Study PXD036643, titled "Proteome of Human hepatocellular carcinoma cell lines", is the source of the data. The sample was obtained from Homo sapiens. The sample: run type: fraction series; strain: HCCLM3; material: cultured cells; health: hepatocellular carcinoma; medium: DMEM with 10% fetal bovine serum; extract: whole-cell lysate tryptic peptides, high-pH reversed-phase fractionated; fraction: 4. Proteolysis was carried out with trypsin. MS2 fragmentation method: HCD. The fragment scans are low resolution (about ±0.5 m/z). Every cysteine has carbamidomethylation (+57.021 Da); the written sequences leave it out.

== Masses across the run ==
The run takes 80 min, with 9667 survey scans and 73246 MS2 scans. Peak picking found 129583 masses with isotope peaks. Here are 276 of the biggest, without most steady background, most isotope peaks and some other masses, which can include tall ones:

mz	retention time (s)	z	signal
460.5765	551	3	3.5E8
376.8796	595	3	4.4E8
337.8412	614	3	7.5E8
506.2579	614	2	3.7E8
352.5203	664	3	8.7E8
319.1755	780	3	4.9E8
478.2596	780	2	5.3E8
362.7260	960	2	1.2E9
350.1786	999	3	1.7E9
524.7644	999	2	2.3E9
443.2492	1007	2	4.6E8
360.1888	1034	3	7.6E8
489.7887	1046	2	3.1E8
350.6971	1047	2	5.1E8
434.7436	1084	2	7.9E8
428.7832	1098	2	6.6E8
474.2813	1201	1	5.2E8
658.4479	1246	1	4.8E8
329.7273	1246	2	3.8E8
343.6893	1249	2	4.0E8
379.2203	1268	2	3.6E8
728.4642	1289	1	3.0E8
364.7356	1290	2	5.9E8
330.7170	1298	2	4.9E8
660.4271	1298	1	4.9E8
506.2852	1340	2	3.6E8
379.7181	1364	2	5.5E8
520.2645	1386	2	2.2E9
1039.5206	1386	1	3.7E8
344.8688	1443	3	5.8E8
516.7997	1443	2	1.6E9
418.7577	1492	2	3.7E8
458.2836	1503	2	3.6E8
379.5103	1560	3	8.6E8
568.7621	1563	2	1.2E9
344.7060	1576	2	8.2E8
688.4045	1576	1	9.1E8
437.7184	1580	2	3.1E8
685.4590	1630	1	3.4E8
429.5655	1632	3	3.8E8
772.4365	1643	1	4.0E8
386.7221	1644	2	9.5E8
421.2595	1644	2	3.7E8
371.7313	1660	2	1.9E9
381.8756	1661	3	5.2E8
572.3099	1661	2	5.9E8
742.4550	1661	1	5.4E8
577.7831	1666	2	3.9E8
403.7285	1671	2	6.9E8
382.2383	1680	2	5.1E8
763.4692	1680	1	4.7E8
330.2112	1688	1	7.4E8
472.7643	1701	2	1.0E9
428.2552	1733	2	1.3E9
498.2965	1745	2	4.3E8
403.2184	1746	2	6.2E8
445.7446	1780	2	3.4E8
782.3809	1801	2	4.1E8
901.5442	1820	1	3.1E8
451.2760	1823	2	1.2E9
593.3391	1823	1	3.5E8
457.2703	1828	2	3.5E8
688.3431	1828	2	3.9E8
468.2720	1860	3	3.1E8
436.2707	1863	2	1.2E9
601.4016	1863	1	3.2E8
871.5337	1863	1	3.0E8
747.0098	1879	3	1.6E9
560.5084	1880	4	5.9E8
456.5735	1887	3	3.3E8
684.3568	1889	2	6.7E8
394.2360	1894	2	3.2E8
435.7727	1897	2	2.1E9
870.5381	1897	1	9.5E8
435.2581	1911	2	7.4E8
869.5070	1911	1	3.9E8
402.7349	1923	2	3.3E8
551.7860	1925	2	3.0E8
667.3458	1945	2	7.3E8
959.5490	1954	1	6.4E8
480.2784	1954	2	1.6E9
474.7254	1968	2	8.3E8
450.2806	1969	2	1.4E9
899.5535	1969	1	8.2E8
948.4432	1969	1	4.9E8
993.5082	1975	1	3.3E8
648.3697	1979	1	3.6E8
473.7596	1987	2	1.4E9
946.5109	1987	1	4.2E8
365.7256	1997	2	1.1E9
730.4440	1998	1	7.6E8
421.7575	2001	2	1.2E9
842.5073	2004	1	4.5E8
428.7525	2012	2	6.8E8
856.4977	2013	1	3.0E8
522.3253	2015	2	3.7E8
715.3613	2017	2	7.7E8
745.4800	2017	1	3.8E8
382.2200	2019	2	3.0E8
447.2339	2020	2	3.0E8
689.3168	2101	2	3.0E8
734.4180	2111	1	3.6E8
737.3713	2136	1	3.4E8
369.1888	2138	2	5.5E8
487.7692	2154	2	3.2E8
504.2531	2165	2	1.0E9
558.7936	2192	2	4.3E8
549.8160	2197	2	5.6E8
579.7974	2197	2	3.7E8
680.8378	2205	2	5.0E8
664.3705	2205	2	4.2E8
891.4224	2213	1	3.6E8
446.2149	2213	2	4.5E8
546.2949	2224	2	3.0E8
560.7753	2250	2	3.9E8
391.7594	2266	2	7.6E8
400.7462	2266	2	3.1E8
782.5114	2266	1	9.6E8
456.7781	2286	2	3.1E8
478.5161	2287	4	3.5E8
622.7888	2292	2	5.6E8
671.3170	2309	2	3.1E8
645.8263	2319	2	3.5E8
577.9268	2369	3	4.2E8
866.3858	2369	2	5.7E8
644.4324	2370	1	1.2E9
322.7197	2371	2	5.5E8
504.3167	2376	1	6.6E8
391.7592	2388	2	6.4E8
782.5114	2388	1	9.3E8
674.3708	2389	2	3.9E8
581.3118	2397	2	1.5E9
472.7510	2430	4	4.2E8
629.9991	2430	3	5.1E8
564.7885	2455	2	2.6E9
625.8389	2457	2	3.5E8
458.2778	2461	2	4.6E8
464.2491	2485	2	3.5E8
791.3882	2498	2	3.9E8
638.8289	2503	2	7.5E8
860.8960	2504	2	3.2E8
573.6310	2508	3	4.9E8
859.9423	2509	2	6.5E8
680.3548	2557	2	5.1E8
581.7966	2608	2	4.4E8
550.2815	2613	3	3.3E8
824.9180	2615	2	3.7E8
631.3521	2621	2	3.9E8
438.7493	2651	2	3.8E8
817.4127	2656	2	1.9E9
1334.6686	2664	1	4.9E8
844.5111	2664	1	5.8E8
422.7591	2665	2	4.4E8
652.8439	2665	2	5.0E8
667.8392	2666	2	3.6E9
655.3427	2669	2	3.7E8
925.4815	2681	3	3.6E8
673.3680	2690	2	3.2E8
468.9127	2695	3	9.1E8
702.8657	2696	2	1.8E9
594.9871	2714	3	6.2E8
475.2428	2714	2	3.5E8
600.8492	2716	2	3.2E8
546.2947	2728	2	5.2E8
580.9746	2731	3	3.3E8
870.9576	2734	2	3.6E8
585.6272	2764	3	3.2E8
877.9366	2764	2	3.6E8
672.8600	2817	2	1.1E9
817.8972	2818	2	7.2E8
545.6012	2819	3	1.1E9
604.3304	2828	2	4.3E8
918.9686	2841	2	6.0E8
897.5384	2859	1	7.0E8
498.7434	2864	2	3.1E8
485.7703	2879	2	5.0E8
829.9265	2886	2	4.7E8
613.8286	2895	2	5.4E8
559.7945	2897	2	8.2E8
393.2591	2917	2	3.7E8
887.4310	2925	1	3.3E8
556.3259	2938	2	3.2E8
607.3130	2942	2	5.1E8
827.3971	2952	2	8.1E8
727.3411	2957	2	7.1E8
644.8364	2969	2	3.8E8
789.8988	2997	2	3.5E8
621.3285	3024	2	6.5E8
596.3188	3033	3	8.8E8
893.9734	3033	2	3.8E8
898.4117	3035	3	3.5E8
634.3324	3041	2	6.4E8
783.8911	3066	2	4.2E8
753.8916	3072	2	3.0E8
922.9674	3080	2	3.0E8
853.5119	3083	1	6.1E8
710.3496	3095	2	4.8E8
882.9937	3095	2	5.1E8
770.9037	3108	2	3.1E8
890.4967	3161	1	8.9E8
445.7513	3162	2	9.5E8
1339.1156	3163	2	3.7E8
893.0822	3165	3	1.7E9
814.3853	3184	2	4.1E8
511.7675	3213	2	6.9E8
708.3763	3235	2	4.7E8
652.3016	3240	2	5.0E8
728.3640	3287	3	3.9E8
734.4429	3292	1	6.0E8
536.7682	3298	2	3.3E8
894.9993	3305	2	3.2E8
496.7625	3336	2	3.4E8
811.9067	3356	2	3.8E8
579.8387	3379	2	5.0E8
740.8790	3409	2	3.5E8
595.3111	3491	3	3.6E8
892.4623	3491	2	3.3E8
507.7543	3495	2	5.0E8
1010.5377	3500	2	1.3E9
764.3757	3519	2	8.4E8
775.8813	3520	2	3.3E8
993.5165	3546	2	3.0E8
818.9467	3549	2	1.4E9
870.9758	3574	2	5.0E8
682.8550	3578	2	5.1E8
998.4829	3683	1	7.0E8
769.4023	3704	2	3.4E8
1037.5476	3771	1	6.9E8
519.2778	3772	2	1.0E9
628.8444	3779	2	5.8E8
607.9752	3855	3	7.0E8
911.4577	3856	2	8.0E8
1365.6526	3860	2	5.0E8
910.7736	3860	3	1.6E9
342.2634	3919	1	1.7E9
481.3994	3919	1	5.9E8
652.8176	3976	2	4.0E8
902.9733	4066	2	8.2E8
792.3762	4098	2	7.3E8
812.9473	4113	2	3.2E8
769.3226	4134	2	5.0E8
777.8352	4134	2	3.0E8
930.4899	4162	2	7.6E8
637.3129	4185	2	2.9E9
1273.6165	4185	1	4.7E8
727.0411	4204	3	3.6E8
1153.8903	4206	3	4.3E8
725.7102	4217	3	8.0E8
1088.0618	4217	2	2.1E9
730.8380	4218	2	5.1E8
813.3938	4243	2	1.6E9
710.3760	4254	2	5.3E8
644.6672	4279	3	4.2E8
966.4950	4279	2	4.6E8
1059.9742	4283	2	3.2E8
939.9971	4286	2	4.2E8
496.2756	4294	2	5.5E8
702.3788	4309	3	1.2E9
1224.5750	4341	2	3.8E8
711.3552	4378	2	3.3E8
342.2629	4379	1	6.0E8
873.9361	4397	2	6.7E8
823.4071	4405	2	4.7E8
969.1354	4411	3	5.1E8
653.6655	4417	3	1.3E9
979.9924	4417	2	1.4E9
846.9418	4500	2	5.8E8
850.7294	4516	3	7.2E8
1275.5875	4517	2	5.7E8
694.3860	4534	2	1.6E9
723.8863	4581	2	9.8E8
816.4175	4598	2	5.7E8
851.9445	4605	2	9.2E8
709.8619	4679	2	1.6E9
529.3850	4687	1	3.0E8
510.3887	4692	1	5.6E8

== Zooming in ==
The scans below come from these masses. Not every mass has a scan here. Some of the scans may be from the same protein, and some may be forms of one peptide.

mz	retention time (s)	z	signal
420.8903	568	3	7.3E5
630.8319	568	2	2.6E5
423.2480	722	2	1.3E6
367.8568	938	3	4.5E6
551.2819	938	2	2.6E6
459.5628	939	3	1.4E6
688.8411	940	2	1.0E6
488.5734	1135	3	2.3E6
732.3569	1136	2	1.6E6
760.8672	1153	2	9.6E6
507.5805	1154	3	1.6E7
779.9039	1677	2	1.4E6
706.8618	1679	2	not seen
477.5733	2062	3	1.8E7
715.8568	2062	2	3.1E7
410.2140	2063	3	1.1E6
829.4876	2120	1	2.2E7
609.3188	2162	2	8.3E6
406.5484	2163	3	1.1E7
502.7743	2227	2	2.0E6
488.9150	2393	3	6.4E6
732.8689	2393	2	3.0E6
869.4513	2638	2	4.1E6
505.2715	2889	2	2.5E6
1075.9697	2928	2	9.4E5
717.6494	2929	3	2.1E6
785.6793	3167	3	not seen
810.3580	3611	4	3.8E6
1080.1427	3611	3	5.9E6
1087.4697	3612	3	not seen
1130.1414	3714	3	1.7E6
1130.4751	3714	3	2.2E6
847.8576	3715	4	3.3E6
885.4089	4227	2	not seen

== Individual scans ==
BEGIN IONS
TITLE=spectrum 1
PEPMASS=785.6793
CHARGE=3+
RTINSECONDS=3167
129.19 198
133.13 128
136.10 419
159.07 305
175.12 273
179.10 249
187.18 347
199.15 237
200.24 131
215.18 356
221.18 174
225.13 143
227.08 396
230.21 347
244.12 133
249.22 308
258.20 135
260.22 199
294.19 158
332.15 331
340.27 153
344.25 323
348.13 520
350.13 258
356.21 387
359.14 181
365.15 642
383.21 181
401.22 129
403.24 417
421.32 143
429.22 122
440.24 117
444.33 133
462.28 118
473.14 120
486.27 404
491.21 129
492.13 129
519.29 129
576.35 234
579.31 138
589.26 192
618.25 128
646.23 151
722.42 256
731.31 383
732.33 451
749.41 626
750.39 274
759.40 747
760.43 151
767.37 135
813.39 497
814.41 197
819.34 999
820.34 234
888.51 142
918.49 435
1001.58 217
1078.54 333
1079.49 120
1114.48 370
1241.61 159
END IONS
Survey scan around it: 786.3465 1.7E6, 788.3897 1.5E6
Top candidate: FGSHCGIPEEYCVSGVNTWR
Assignment confidence: very strong
Next best: n/a
From: Myoferlin (MYOF, Q9NZM1)
Fragment ions:
- 136.10: imm. Y
- 159.07: imm. W
- 175.12: y1
- 215.18: b4 2+
- 401.22: a4
- 429.22: b4
- 444.33: y3-H2O
- 462.28: y3
- 576.35: y4
- 589.26: b5
- 618.25: a6
- 646.23: b6
- 732.33: y6
- 759.40: b7
- 760.43: b7 13C
- 819.34: y7
- 820.34: y7 13C
- 918.49: y8
- 1078.54: y9
- 1079.49: y9 13C
- 1114.48: b10
- 1241.61: y10

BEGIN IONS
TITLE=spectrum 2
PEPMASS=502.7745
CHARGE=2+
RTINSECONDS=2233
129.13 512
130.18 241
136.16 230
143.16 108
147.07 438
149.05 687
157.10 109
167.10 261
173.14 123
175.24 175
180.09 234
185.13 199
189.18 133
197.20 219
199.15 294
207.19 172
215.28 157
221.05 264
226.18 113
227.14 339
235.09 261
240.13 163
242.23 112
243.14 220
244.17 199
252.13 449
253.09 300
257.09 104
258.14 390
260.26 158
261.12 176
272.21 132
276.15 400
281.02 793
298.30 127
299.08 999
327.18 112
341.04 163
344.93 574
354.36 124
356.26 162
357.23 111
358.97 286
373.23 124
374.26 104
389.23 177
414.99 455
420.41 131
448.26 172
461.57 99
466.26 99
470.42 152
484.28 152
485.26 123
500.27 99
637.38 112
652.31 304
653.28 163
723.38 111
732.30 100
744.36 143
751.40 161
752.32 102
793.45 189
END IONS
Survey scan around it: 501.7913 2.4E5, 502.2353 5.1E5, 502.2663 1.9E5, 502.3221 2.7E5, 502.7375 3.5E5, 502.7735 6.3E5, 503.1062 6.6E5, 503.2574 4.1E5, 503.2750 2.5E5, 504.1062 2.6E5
Top candidate: not identified

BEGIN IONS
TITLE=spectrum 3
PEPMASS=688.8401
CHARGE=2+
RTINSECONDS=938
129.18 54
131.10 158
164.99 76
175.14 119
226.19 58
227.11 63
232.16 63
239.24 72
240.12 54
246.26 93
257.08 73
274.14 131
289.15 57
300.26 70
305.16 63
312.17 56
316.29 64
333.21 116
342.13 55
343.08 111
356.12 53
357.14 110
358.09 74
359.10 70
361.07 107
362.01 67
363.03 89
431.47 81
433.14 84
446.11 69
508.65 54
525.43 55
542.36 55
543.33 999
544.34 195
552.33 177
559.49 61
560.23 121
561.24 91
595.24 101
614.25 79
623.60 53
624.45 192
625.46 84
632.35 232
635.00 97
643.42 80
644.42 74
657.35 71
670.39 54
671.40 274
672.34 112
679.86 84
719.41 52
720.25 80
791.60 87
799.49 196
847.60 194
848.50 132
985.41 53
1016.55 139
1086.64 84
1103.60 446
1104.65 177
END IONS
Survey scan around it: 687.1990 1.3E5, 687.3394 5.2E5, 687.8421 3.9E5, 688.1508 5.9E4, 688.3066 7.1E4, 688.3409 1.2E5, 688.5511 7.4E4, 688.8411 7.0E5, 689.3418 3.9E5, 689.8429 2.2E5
Top candidate: LCSGCQKPITGR
Assignment confidence: very strong
Next best: n/a
From: Paxillin (PXN, P49023)
Fragment ions:
- 175.14: y1
- 232.16: y2
- 246.26: a2
- 257.08: b2-NH3
- 274.14: b2
- 333.21: y3 or a3
- 343.08: b3-H2O
- 361.07: b3
- 543.33: y5
- 544.34: y5 13C
- 552.33: y10 2+
- 560.23: b5-H2O
- 632.35: y11 2+
- 671.40: y6
- 672.34: y6 13C
- 679.86: p-H2O 2+
- 799.49: y7
- 1016.55: y9
- 1086.64: y10-NH3
- 1103.60: y10
- 1104.65: y10 13C

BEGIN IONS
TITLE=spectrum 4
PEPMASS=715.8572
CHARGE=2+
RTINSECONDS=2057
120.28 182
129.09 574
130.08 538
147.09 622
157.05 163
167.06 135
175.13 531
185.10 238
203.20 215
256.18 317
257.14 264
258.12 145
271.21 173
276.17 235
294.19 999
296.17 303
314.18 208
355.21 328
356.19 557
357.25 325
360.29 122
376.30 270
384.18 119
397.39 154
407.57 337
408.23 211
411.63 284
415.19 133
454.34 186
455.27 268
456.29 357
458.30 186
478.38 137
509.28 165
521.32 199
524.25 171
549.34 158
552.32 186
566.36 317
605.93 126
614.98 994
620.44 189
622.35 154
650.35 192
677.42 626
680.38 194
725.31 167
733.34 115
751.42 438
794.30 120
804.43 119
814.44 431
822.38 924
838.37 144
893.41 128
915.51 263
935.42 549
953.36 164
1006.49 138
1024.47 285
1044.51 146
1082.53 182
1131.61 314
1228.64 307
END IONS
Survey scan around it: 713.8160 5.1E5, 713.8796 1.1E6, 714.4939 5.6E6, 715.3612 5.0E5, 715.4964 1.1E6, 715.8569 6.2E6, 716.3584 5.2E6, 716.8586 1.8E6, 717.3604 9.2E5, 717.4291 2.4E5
Top candidate: MAPSETHGAAAIFK
Assignment confidence: very strong
Next best: n/a
From: Myoferlin (MYOF, Q9NZM1)
Fragment ions:
- 129.09: y1-H2O
- 147.09: y1
- 175.13: a2
- 185.10: b2-H2O
- 203.20: b2
- 276.17: y2-H2O
- 294.19: y2
- 458.30: y9 2+
- 478.38: y4
- 549.34: y5
- 566.36: y11 2+
- 614.98: y12 2+
- 620.44: y6
- 650.35: y13 2+
- 677.42: y7
- 814.44: y8
- 915.51: y9
- 935.42: b10-H2O
- 953.36: b10
- 1006.49: b11-H2O
- 1024.47: b11
- 1044.51: y10
- 1131.61: y11
- 1228.64: y12

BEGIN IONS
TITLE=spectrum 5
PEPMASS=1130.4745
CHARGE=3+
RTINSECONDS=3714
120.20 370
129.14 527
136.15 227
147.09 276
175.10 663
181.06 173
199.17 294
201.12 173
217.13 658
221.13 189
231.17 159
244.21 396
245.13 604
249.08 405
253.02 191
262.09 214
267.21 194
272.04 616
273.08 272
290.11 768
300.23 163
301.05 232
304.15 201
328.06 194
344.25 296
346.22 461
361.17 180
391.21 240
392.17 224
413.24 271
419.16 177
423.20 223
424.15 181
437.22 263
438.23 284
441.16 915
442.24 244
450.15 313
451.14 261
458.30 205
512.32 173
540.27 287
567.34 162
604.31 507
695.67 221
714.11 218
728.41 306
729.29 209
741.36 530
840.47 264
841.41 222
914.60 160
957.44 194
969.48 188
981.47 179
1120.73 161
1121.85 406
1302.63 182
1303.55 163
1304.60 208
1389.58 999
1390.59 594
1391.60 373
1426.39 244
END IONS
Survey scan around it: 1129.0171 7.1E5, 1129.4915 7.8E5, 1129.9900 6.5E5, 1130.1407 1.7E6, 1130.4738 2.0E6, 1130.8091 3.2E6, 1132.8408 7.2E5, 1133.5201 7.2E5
Top candidate: ECFTPFVN[+0.9840]GSFFEHDGQPYCEVHYHER
Assignment confidence: weak
Next best: ECFTPFVNGSFFEHDGQPYCEVHYHER selected as M+1 (very weak); ECFTPFVNGSFFEHDGQ[+0.9840]PYCEVHYHER (very weak)
From: Paxillin (PXN, P49023)
Fragment ions (first sequence):
- 120.20: imm. F
- 136.15: imm. Y
- 175.10: y1
- 221.13: y3 2+
- 262.09: a2
- 272.04: b2-H2O
- 290.11: b2
- 304.15: y2
- 419.16: b3-H2O
- 423.20: y3-H2O
- 437.22: b3
- 441.16: y3
- 442.24: y3 13C
- 604.31: y4
- 741.36: y5
- 840.47: y6
- 969.48: y7
- 1304.60: y21 2+
- 1389.58: y10
- 1390.59: y10 13C

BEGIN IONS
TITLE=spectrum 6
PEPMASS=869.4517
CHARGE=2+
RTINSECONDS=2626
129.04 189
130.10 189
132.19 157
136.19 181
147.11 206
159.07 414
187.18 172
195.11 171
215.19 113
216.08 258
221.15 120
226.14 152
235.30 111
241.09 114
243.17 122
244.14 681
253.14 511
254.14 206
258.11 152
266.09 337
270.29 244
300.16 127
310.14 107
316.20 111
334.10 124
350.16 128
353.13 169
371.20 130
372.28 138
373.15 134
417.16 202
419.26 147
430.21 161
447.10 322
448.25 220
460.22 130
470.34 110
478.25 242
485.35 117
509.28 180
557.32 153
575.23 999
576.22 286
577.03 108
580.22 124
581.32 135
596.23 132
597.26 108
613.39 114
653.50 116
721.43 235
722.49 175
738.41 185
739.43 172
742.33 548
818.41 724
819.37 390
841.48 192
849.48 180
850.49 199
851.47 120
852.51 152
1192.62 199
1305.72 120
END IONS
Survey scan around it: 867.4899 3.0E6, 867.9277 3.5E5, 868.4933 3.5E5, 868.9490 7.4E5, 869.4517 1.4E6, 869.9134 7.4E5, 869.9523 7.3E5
Top candidate: GWEYGITIPPDHKPK
Assignment confidence: very strong
Next best: n/a
From: Myoferlin (MYOF, Q9NZM1)
Fragment ions:
- 129.04: y1-H2O
- 130.10: y1-NH3
- 136.19: imm. Y
- 147.11: y1
- 159.07: imm. W
- 216.08: a2
- 226.14: b2-H2O or y2-H2O
- 244.14: y2 or b2
- 372.28: y3
- 373.15: b3
- 509.28: y4
- 575.23: b5-H2O
- 576.22: b5-H2O 13C
- 721.43: y6
- 818.41: y7
- 819.37: y7 13C

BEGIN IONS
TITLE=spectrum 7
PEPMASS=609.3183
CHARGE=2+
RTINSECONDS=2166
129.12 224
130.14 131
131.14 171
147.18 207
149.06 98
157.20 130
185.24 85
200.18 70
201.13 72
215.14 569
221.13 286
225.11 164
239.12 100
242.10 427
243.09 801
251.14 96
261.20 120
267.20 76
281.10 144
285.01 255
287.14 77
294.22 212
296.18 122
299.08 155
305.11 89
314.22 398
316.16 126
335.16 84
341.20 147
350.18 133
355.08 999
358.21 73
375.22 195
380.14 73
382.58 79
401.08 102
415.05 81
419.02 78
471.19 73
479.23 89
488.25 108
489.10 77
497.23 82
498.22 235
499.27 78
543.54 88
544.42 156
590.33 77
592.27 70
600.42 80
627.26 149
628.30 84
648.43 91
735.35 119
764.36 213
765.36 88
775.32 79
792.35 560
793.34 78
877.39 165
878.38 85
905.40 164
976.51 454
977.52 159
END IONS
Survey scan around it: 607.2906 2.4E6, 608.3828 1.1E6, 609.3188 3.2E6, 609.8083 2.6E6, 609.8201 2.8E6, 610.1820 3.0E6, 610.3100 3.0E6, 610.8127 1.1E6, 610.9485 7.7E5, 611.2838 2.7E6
Top candidate: IQVLHEYGMK
Assignment confidence: very strong
Next best: n/a
From: Interferon-inducible double-stranded RNA-dependent protein kinase activator A (PRKRA, O75569)
Fragment ions:
- 129.12: y1-H2O
- 147.18: y1
- 225.11: b2-NH3
- 242.10: b2
- 314.22: y5 2+
- 335.16: y3
- 341.20: b3
- 382.58: y6 2+
- 498.22: y4
- 499.27: y4 13C
- 600.42: p-H2O 2+
- 627.26: y5
- 764.36: y6
- 765.36: y6 13C
- 877.39: y7
- 878.38: y7 13C
- 976.51: y8
- 977.52: y8 13C

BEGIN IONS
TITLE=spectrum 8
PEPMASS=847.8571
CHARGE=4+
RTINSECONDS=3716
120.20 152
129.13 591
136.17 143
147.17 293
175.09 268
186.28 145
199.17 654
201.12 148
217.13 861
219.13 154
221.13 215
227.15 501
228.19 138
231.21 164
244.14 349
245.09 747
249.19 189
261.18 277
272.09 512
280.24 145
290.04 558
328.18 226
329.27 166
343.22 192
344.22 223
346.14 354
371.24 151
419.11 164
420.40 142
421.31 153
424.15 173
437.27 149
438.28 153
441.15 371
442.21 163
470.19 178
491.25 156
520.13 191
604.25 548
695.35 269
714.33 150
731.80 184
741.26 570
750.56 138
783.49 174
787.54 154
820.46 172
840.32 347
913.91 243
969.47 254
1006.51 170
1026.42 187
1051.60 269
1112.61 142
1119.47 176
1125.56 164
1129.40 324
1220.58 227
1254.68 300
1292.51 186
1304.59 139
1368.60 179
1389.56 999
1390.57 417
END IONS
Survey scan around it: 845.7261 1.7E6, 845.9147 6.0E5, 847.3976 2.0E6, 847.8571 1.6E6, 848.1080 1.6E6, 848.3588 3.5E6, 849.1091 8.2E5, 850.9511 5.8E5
Top candidate: ECFTPFVNGSFFEHDGQPYCEVHYHER
Assignment confidence: very strong
Next best: n/a
From: Paxillin (PXN, P49023)
Fragment ions:
- 136.17: imm. Y
- 175.09: y1
- 221.13: y3 2+
- 272.09: b2-H2O
- 290.04: b2
- 371.24: y5 2+
- 419.11: b3-H2O
- 424.15: y3-NH3
- 441.15: y3
- 520.13: b4-H2O
- 604.25: y4
- 695.35: y10 2+
- 741.26: y5
- 840.32: y6
- 913.91: y14 2+
- 969.47: y7
- 1125.56: y17 2+
- 1129.40: y8
- 1254.68: y20 2+
- 1292.51: y9
- 1368.60: y22-H2O 2+
- 1389.56: y10
- 1390.57: y10 13C

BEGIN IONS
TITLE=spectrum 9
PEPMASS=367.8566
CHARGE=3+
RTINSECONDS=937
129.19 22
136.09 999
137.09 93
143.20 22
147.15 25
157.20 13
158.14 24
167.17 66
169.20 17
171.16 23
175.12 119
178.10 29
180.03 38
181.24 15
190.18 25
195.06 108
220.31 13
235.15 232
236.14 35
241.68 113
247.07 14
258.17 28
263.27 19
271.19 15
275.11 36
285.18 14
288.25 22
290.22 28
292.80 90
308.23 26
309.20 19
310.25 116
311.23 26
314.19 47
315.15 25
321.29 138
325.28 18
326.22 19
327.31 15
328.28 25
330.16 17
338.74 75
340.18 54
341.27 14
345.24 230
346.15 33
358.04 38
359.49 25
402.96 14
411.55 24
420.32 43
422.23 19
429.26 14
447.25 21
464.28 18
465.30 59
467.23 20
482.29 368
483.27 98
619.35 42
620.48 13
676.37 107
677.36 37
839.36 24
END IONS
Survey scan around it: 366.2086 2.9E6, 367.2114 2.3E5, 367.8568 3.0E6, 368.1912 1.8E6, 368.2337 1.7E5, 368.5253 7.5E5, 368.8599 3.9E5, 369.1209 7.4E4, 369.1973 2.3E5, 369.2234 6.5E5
Top candidate: YVYGHHGIR
Assignment confidence: very strong
Next best: n/a
From: Solute carrier family 25 member 16 (SLC25A16, P16260)
Fragment ions:
- 136.09: imm. Y
- 158.14: y1-NH3
- 175.12: y1
- 235.15: a2
- 241.68: y4 2+
- 288.25: y2
- 310.25: y5 2+
- 328.28: y3-NH3
- 338.74: y6 2+
- 345.24: y3
- 420.32: y7 2+
- 482.29: y4
- 619.35: y5
- 620.48: y5 13C
- 676.37: y6
- 677.36: y6 13C
- 839.36: y7

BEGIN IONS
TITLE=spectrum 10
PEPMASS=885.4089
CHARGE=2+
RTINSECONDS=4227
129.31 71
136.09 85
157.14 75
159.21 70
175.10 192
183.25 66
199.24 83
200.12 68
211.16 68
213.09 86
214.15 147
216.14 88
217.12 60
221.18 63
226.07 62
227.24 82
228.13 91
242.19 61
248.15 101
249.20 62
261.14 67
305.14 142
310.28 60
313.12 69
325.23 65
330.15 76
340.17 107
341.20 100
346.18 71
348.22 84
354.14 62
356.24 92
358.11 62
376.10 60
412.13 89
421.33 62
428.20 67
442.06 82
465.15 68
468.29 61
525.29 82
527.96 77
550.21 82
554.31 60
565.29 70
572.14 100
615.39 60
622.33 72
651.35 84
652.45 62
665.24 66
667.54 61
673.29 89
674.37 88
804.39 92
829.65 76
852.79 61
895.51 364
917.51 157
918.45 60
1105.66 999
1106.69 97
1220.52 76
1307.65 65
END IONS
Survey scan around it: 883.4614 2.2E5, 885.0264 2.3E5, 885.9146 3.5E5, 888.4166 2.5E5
Top candidate: SCGASSDPLPFTEFVR
Assignment confidence: very strong
Next best: n/a
From: Ubiquitin carboxyl-terminal hydrolase 53 (USP53, Q70EK8)
Fragment ions:
- 157.14: y1-H2O
- 175.10: y1
- 248.15: b2
- 305.14: b3
- 348.22: a4
- 358.11: b4-H2O
- 376.10: b4
- 421.33: y3
- 550.21: b6
- 651.35: y5
- 665.24: b7
- 895.51: y7
- 1105.66: y9
- 1106.69: y9 13C
- 1220.52: b12
- 1307.65: y11

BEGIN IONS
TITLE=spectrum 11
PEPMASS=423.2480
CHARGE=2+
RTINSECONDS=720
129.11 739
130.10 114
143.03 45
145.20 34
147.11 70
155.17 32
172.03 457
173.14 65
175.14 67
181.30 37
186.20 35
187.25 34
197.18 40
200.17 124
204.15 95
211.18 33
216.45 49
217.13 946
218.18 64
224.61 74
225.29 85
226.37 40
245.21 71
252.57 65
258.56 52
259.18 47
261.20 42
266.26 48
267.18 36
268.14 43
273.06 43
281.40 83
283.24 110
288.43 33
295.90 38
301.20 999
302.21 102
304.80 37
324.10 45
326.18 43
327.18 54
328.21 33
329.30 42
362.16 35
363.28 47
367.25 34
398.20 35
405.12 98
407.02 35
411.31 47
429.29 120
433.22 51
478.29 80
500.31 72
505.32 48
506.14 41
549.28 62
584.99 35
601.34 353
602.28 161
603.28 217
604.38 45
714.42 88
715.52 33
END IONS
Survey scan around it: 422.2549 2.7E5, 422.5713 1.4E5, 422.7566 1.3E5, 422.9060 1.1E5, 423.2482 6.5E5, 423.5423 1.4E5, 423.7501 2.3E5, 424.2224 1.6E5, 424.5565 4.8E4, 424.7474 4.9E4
Top candidate: MITAKPGK
Assignment confidence: very strong
Next best: n/a
From: Interferon-inducible double-stranded RNA-dependent protein kinase activator A (PRKRA, O75569)
Fragment ions:
- 129.11: y1-H2O
- 147.11: y1
- 204.15: y2
- 217.13: a2
- 245.21: b2
- 283.24: y3-H2O
- 301.20: y3
- 429.29: y4
- 500.31: y5
- 601.34: y6
- 602.28: y6 13C
- 714.42: y7
- 715.52: y7 13C

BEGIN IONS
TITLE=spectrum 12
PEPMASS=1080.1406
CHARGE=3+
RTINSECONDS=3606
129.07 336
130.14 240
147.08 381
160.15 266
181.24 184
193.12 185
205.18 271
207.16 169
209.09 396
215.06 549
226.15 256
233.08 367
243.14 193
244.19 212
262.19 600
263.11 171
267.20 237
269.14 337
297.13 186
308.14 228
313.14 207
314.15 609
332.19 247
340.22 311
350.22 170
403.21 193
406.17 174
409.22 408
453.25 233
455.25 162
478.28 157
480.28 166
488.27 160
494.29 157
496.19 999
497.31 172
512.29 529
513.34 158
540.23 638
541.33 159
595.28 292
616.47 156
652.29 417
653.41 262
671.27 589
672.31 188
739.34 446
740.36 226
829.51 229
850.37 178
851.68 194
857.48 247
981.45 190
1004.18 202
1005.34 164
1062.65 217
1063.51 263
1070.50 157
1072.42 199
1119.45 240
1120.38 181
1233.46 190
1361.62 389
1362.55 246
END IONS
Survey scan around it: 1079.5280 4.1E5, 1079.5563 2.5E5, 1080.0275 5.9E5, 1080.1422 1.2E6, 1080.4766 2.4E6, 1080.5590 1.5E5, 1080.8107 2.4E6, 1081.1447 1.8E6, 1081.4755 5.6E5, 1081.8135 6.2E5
Top candidate: MTVAHMWFDNQIHEADTTENQSGVSFDK
Assignment confidence: very strong
Next best: n/a
From: Sodium/potassium-transporting ATPase subunit alpha-1 (ATP1A1, P05023)
Fragment ions:
- 129.07: y1-H2O
- 147.08: y1
- 205.18: y3 2+ or a2
- 215.06: b2-H2O
- 233.08: b2
- 244.19: y2-H2O
- 262.19: y2
- 314.15: b3-H2O
- 332.19: b3
- 403.21: b4
- 409.22: y3
- 478.28: y4-H2O
- 496.19: y4
- 497.31: y4 13C
- 512.29: a5
- 540.23: b5
- 541.33: b5 13C
- 595.28: y5
- 652.29: y6
- 671.27: b6
- 672.31: b6 13C
- 739.34: y7
- 740.36: y7 13C
- 850.37: y8-NH3
- 981.45: y9
- 1119.45: b9
- 1120.38: b9 13C
- 1233.46: b10
- 1361.62: b11
- 1362.55: b11 13C

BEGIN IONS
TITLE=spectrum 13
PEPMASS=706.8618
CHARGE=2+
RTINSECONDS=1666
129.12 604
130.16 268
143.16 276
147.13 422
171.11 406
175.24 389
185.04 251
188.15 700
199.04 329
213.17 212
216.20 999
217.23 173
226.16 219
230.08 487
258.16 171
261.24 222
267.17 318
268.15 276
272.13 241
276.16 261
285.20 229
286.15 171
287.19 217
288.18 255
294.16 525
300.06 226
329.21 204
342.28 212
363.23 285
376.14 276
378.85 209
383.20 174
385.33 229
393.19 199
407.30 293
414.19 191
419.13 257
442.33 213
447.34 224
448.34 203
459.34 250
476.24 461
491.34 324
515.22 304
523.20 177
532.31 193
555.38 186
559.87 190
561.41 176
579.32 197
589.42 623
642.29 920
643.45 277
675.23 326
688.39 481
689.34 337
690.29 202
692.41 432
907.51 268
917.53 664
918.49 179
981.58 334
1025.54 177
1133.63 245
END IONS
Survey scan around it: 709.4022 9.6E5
Top candidate: NTSEPQHLLVM[+15.9949]K
Assignment confidence: very strong
Next best: n/a
From: Sodium/potassium-transporting ATPase subunit alpha-1 (ATP1A1, P05023)
Fragment ions:
- 129.12: y1-H2O
- 147.13: y1
- 188.15: a2
- 199.04: b2-NH3
- 216.20: b2
- 276.16: y2-H2O
- 285.20: b3-H2O
- 294.16: y2
- 376.14: y3-NH3
- 378.85: y6 2+
- 393.19: y3
- 414.19: b4-H2O
- 491.34: y8 2+
- 907.51: b8
- 981.58: y8

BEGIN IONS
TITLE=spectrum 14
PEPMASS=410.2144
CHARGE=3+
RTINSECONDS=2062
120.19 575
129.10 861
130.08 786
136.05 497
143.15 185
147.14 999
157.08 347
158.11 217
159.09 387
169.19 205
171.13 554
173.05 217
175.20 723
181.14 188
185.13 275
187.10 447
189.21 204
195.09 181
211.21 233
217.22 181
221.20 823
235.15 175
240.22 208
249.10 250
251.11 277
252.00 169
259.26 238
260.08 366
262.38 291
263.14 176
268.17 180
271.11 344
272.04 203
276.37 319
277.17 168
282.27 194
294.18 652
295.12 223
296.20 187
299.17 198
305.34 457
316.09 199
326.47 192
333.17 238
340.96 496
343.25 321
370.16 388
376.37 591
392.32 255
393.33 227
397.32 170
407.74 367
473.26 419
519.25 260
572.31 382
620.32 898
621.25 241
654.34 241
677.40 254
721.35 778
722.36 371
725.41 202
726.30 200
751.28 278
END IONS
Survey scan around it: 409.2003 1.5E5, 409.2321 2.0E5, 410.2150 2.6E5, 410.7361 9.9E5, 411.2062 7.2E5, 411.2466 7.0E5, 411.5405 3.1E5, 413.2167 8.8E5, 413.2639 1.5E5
Relative to scan 4, this peptide measures about 202.08 Da lighter. The two peak together, so the shorter may have broken off the longer in the ion source. Shared peaks include that scan's y1, y2, y6 and y7. Shifted by that mass: that scan's b10 to 751.28 (b8 here).
Top candidate: PSETHGAAAIFK
Assignment confidence: very strong
Next best: n/a
From: Myoferlin (MYOF, Q9NZM1)
Fragment ions:
- 120.19: imm. F
- 129.10: y1-H2O
- 147.14: y1
- 157.08: a2
- 185.13: b2
- 294.18: y2
- 305.34: b6 2+
- 340.96: b7 2+
- 376.37: b8 2+
- 407.74: y8 2+
- 620.32: y6
- 621.25: y6 13C
- 677.40: y7
- 751.28: b8

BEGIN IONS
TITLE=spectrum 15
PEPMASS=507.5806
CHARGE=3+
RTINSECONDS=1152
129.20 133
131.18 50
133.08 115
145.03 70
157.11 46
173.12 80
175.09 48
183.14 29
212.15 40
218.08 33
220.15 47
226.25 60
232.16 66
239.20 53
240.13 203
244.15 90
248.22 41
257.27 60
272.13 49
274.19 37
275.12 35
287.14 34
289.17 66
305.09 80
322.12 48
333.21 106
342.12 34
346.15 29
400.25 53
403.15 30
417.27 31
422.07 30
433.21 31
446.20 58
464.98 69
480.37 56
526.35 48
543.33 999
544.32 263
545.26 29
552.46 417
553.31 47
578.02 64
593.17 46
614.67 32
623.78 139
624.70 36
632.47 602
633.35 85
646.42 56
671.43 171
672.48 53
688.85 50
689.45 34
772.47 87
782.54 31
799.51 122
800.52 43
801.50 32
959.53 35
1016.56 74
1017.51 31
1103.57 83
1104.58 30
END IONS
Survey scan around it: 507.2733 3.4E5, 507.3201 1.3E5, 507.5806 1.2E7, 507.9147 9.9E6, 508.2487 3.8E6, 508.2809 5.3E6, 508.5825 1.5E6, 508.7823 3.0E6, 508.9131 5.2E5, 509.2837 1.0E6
Relative to scan 3, the neutral mass is about 144.05 Da heavier. Recurring here: that scan's y2, y5, y6, y7, y9, y10, y10 2+ and y11 2+.
Top candidate: GSLCSGCQKPITGR
Assignment confidence: very strong
Next best: n/a
From: Paxillin (PXN, P49023)
Fragment ions:
- 145.03: b2
- 157.11: y1-H2O
- 175.09: y1
- 232.16: y2
- 240.13: b3-H2O
- 333.21: y3
- 446.20: y4
- 480.37: y8 2+
- 526.35: y5-NH3
- 543.33: y5
- 544.32: y5 13C
- 552.46: y10 2+
- 623.78: y11-NH3 2+ or y11-H2O 2+
- 632.47: y11 2+
- 671.43: y6
- 672.48: y6 13C
- 688.85: y12 2+
- 799.51: y7
- 800.52: y7 13C
- 959.53: y8
- 1016.56: y9
- 1017.51: y9 13C
- 1103.57: y10
- 1104.58: y10 13C

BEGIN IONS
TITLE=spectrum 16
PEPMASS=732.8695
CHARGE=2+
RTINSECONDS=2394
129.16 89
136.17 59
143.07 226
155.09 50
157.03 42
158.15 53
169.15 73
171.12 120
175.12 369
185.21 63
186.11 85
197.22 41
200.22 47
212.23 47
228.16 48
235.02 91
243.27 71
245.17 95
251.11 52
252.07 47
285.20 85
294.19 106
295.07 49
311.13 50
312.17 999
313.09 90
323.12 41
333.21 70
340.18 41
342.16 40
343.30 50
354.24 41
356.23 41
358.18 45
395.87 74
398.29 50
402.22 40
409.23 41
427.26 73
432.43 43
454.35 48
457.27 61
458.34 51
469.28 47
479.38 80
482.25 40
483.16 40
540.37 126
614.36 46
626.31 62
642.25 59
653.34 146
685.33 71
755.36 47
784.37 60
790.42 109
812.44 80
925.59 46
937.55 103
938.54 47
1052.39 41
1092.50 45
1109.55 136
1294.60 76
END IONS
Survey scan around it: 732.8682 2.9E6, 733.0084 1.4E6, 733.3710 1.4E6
Top candidate: AVGQGDFHLLDHR
Assignment confidence: very strong
Next best: n/a
From: Protein SCO2 homolog, mitochondrial (SCO2, O43819)
Fragment ions:
- 143.07: a2
- 157.03: y1-H2O
- 158.15: y1-NH3
- 171.12: b2
- 175.12: y1
- 200.22: a3
- 228.16: b3
- 294.19: y2-H2O
- 312.17: y2
- 356.23: b4
- 395.87: y6 2+
- 409.23: y3-H2O
- 427.26: y3
- 469.28: y7 2+
- 540.37: y4
- 653.34: y5
- 784.37: a8
- 790.42: y6
- 812.44: b8
- 925.59: b9
- 937.55: y7
- 938.54: y7 13C
- 1092.50: y9-NH3
- 1109.55: y9
- 1294.60: y11

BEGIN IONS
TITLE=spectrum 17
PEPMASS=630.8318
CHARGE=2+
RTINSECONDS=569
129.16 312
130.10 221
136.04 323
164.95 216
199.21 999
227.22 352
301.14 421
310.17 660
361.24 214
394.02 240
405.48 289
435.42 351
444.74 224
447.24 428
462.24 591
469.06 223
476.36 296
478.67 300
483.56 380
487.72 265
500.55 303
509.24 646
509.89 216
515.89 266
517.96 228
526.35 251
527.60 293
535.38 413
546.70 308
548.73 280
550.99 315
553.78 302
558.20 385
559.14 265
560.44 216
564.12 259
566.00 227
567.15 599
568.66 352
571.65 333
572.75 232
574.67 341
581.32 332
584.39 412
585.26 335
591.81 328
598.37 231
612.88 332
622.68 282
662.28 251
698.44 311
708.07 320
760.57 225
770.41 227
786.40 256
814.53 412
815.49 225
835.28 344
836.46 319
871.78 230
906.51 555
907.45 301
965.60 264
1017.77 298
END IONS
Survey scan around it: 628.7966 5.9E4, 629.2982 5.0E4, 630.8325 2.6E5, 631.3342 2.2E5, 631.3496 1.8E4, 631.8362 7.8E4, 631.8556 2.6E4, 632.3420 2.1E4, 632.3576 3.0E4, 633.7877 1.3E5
Top candidate: LLQAHNHHYK
Assignment confidence: very strong
Next best: n/a
From: Solute carrier family 25 member 16 (SLC25A16, P16260)
Fragment ions:
- 129.16: y1-H2O
- 136.04: imm. Y
- 199.21: a2
- 227.22: b2
- 310.17: y2
- 447.24: y3
- 476.36: b8 2+
- 517.96: y8 2+
- 584.39: y4
- 698.44: y5
- 814.53: b7
- 815.49: b7 13C
- 835.28: y6
- 906.51: y7
- 907.45: y7 13C

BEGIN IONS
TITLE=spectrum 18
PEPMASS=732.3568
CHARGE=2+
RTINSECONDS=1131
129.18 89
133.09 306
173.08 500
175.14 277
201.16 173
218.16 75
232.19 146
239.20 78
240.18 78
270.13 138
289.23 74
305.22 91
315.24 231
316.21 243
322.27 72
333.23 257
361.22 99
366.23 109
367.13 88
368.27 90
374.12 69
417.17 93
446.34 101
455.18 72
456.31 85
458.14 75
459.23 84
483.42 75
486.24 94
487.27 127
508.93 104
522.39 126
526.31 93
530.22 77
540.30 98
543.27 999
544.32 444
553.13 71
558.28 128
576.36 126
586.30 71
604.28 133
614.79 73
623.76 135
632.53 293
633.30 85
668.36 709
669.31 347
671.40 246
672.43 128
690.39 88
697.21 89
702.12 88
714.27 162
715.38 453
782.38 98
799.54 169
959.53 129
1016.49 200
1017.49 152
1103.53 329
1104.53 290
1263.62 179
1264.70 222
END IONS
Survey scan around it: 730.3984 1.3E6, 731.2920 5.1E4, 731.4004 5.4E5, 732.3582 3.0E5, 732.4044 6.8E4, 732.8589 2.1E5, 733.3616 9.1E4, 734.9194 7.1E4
Compared with scan 15, this peptide measures about 57.02 Da lighter. Shared peaks include scan 15's y4, y5, y6, y7, y8, y9, y10 and y11 2+.
Top candidate: SLCSGCQKPITGR
Assignment confidence: very strong
Next best: n/a
From: Paxillin (PXN, P49023)
Fragment ions:
- 173.08: a2
- 175.14: y1
- 201.16: b2
- 232.19: y2
- 315.24: y3-H2O
- 316.21: y3-NH3
- 333.23: y3 or a3
- 361.22: b3
- 446.34: y4
- 487.27: b5-H2O
- 508.93: y9 2+
- 526.31: y5-NH3
- 543.27: y5
- 544.32: y5 13C
- 632.53: y11 2+
- 671.40: y6
- 672.43: y6 13C
- 799.54: y7
- 959.53: y8
- 1016.49: y9
- 1017.49: y9 13C
- 1103.53: y10
- 1104.53: y10 13C
- 1263.62: y11

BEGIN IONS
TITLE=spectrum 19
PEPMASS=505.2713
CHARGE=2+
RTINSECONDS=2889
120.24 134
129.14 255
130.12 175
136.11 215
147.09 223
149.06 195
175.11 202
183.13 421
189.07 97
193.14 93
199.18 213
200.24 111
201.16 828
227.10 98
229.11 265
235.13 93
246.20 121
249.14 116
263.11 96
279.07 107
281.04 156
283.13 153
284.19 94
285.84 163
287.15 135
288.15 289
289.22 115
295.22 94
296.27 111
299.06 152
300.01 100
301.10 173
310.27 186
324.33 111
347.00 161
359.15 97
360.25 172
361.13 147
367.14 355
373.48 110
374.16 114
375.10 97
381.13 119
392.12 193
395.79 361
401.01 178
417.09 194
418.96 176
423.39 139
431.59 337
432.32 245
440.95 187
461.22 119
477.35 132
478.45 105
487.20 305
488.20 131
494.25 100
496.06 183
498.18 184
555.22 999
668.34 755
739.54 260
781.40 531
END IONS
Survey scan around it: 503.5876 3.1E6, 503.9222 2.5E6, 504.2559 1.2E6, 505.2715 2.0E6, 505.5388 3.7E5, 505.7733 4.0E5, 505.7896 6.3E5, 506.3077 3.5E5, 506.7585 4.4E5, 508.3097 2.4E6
Top candidate: EVILGMGYK
Assignment confidence: very strong
Next best: n/a
From: Mitogen-activated protein kinase 9 (MAPK9, P45984) (or a close relative)
Fragment ions:
- 136.11: imm. Y
- 147.09: y1
- 201.16: a2
- 229.11: b2
- 310.27: y2
- 367.14: y3
- 494.25: b5-H2O
- 498.18: y4
- 555.22: y5
- 668.34: y6
- 781.40: y7

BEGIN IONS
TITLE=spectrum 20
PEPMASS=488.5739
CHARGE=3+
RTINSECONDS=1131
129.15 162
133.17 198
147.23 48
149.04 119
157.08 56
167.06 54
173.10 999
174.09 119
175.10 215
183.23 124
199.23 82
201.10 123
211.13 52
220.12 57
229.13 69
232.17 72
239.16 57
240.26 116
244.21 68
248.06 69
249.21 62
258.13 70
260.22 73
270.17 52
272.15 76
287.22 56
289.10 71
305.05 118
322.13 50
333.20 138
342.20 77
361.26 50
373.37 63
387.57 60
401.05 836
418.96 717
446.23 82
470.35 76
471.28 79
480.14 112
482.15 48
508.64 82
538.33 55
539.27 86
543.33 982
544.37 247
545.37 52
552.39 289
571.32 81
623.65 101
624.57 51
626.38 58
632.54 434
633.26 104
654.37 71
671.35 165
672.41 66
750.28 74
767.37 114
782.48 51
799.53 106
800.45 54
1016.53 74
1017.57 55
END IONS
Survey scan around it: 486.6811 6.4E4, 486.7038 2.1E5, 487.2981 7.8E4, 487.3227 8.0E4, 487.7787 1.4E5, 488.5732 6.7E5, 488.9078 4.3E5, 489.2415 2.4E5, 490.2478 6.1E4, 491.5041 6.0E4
Same neutral mass as scan 18, in a different charge state and at about the same time. Shared peaks include that scan's y2, y4, y5, y6, y7, y9, y9 2+ and y11 2+.
Top candidate: SLCSGCQKPITGR
Assignment confidence: very strong
Next best: n/a
From: Paxillin (PXN, P49023)
Fragment ions:
- 157.08: y1-H2O
- 167.06: y3 2+
- 173.10: a2
- 175.10: y1
- 201.10: b2
- 232.17: y2
- 272.15: y5 2+
- 333.20: y3
- 361.26: b3
- 446.23: y4
- 471.28: y8-H2O 2+
- 480.14: y8 2+
- 508.64: y9 2+
- 543.33: y5
- 544.37: y5 13C
- 552.39: y10 2+
- 632.54: y11 2+
- 654.37: y6-NH3
- 671.35: y6
- 672.41: y6 13C
- 782.48: y7-NH3
- 799.53: y7
- 800.45: y7 13C
- 1016.53: y9
- 1017.57: y9 13C

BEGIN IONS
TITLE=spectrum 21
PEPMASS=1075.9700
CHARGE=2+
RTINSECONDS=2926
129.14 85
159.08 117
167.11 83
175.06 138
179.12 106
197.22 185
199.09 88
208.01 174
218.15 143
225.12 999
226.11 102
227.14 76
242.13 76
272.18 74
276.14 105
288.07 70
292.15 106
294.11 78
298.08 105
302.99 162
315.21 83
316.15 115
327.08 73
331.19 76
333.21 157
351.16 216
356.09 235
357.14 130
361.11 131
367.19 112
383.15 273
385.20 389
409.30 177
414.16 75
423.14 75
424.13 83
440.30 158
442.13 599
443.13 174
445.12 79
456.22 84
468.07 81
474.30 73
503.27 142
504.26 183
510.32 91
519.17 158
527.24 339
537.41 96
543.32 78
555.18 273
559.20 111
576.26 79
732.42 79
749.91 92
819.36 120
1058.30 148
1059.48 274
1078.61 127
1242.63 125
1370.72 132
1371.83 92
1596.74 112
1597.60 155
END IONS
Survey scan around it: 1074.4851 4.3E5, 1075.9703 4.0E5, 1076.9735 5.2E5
Against scan 1, this peptide measures about 204.09 Da lighter. The peaks in common include scan 1's y1, y4, y6, y7 and y9. Moved by the same mass: that scan's b4 to 225.12 (b2 here), b5 to 385.20 (b3 here), b6 to 442.13 (b4 here), b7 to 555.18 (b5 here).
Top candidate: SHCGIPEEYCVSGVNTWR
Assignment confidence: very strong
Next best: n/a
From: Myoferlin (MYOF, Q9NZM1)
Fragment ions:
- 159.08: imm. W
- 175.06: y1
- 197.22: a2
- 208.01: b2-NH3
- 225.12: b2
- 361.11: y2
- 367.19: b3-H2O
- 385.20: b3
- 414.16: a4
- 424.13: b4-H2O
- 442.13: b4
- 443.13: b4 13C
- 445.12: y3-NH3
- 527.24: a5
- 537.41: b9 2+
- 555.18: b5
- 559.20: y4-NH3
- 576.26: y4
- 732.42: y6
- 819.36: y7
- 1078.61: y9
- 1370.72: y11
- 1371.83: y11 13C
- 1596.74: y13

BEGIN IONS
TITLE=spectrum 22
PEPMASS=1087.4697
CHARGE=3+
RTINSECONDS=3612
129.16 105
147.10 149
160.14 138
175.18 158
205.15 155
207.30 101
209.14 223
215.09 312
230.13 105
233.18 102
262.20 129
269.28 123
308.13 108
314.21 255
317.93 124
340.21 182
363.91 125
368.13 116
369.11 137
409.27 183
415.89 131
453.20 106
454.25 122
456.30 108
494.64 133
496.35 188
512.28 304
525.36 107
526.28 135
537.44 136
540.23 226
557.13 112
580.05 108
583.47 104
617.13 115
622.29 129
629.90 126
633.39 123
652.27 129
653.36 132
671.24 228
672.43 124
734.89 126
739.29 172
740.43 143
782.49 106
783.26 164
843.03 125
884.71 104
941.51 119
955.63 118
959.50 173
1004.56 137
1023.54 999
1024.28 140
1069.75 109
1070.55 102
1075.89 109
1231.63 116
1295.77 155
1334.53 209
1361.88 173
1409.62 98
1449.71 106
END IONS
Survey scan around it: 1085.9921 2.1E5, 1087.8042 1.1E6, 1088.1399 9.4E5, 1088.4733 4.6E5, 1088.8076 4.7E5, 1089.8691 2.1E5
Relative to scan 12, the neutral mass is about 21.99 Da heavier. Recurring here: that scan's b5, b6, y1, y2, y3, y4, y6 and y7.
Top candidate: MTVAHMWFDNQIHEADTTENQSGVSFDK, carrying a sodium ion in place of a proton (+21.982 Da) at an undetermined site
Assignment confidence: strong
Next best: n/a
From: Sodium/potassium-transporting ATPase subunit alpha-1 (ATP1A1, P05023)
Fragment ions:
- 129.16: y1-H2O
- 147.10: y1
- 205.15: a2 or y3 2+
- 215.09: b2-H2O
- 233.18: b2
- 262.20: y2
- 314.21: b3-H2O
- 409.27: y3
- 496.35: y4
- 512.28: a5
- 540.23: b5
- 652.27: y6
- 653.36: b6-H2O
- 671.24: b6
- 672.43: b6 13C
- 739.29: y7
- 1004.56: b8
- 1295.77: y22 2+
- 1334.53: y12
- 1449.71: y13

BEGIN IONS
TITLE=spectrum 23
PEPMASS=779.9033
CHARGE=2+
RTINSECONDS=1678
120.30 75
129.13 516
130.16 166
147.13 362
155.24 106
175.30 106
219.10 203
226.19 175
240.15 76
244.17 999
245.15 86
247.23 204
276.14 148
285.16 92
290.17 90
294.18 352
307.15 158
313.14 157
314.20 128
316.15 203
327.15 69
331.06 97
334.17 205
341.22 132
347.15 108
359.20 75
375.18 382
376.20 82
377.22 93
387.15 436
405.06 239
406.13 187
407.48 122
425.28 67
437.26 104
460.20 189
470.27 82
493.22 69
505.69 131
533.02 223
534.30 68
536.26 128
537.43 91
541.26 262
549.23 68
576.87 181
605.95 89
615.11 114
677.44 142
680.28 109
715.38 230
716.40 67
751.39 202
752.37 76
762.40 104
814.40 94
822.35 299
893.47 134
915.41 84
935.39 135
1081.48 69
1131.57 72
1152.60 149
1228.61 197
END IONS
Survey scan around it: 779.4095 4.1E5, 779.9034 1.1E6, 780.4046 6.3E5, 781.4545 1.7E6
Against scan 4, this peptide measures about 128.09 Da heavier. The peaks in common include scan 4's y2, y5, y7, y8, y9, y11, y12 and y12 2+. Moved by the same mass: that scan's b2 to 331.06 (b3 here), b10 to 1081.48 (b11 here), b11 to 1152.60 (b12 here).
Top candidate: KMAPSETHGAAAIFK
Assignment confidence: very strong
Next best: n/a
From: Myoferlin (MYOF, Q9NZM1)
Fragment ions:
- 120.30: imm. F
- 129.13: y1-H2O
- 147.13: y1
- 276.14: y2-H2O
- 294.18: y2
- 313.14: b3-H2O
- 331.06: b3
- 460.20: y4-H2O
- 549.23: y5
- 615.11: y12 2+
- 677.44: y7
- 814.40: y8
- 915.41: y9
- 1081.48: b11
- 1131.57: y11
- 1152.60: b12
- 1228.61: y12

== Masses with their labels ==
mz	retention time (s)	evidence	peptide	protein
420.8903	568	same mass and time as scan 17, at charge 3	LLQAHNHHYK	SLC25A16
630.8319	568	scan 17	LLQAHNHHYK	SLC25A16
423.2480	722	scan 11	MITAKPGK	PRKRA
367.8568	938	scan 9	YVYGHHGIR	SLC25A16
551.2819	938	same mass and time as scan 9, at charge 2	YVYGHHGIR	SLC25A16
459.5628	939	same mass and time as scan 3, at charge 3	LCSGCQKPITGR	PXN
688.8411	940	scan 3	LCSGCQKPITGR	PXN
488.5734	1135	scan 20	SLCSGCQKPITGR	PXN
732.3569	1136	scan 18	SLCSGCQKPITGR	PXN
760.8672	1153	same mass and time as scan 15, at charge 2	GSLCSGCQKPITGR	PXN
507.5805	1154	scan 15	GSLCSGCQKPITGR	PXN
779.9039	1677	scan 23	KMAPSETHGAAAIFK	MYOF
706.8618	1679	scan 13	NTSEPQHLLVM[+15.9949]K	ATP1A1
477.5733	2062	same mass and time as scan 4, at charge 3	MAPSETHGAAAIFK	MYOF
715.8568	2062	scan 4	MAPSETHGAAAIFK	MYOF
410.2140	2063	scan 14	PSETHGAAAIFK	MYOF
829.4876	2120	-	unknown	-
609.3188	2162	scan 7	IQVLHEYGMK	PRKRA
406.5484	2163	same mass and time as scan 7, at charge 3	IQVLHEYGMK	PRKRA
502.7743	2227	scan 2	unknown	-
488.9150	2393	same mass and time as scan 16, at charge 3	AVGQGDFHLLDHR	SCO2
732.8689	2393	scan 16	AVGQGDFHLLDHR	SCO2
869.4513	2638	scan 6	GWEYGITIPPDHKPK	MYOF
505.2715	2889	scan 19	EVILGMGYK	MAPK9 (or a close relative)
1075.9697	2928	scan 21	SHCGIPEEYCVSGVNTWR	MYOF
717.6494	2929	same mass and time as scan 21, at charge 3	SHCGIPEEYCVSGVNTWR	MYOF
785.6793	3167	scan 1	FGSHCGIPEEYCVSGVNTWR	MYOF
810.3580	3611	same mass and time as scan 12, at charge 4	MTVAHMWFDNQIHEADTTENQSGVSFDK	ATP1A1
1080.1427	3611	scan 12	MTVAHMWFDNQIHEADTTENQSGVSFDK	ATP1A1
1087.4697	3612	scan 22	MTVAHMWFDNQIHEADTTENQSGVSFDK with a sodium ion in place of a proton (+21.982 Da) (unlocalised)	ATP1A1
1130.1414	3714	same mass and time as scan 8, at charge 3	ECFTPFVNGSFFEHDGQPYCEVHYHER	PXN
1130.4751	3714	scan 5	ECFTPFVN[+0.9840]GSFFEHDGQPYCEVHYHER (modification uncertain)	PXN
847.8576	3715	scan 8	ECFTPFVNGSFFEHDGQPYCEVHYHER	PXN
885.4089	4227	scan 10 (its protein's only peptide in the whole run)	SCGASSDPLPFTEFVR	USP53 (rests on one peptide)

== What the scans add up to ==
- Scans 1, 4, 6, 14, 21 and 23: 6 peptides of Myoferlin (MYOF, Q9NZM1). These scans cover residues 992-1006, 1079-1093 and 1649-1668 of its 2061 residues.
- Scans 3, 5, 8, 15, 18 and 20: 4 peptides of Paxillin (PXN, P49023). These scans cover residues 504-530 and 532-545 of its 591 residues.
- Scans 7 and 11: 2 peptides of Interferon-inducible double-stranded RNA-dependent protein kinase activator A (PRKRA, O75569). These scans cover residues 26-33 and 36-45 of its 313 residues.
- Scans 9 and 17: 2 peptides of Solute carrier family 25 member 16 (SLC25A16, P16260). These scans cover residues 63-72 and 289-297 of its 332 residues.
- Scans 12, 13 and 22: 2 peptides of Sodium/potassium-transporting ATPase subunit alpha-1 (ATP1A1, P05023). These scans cover residues 386-413 and 497-508 of its 1023 residues.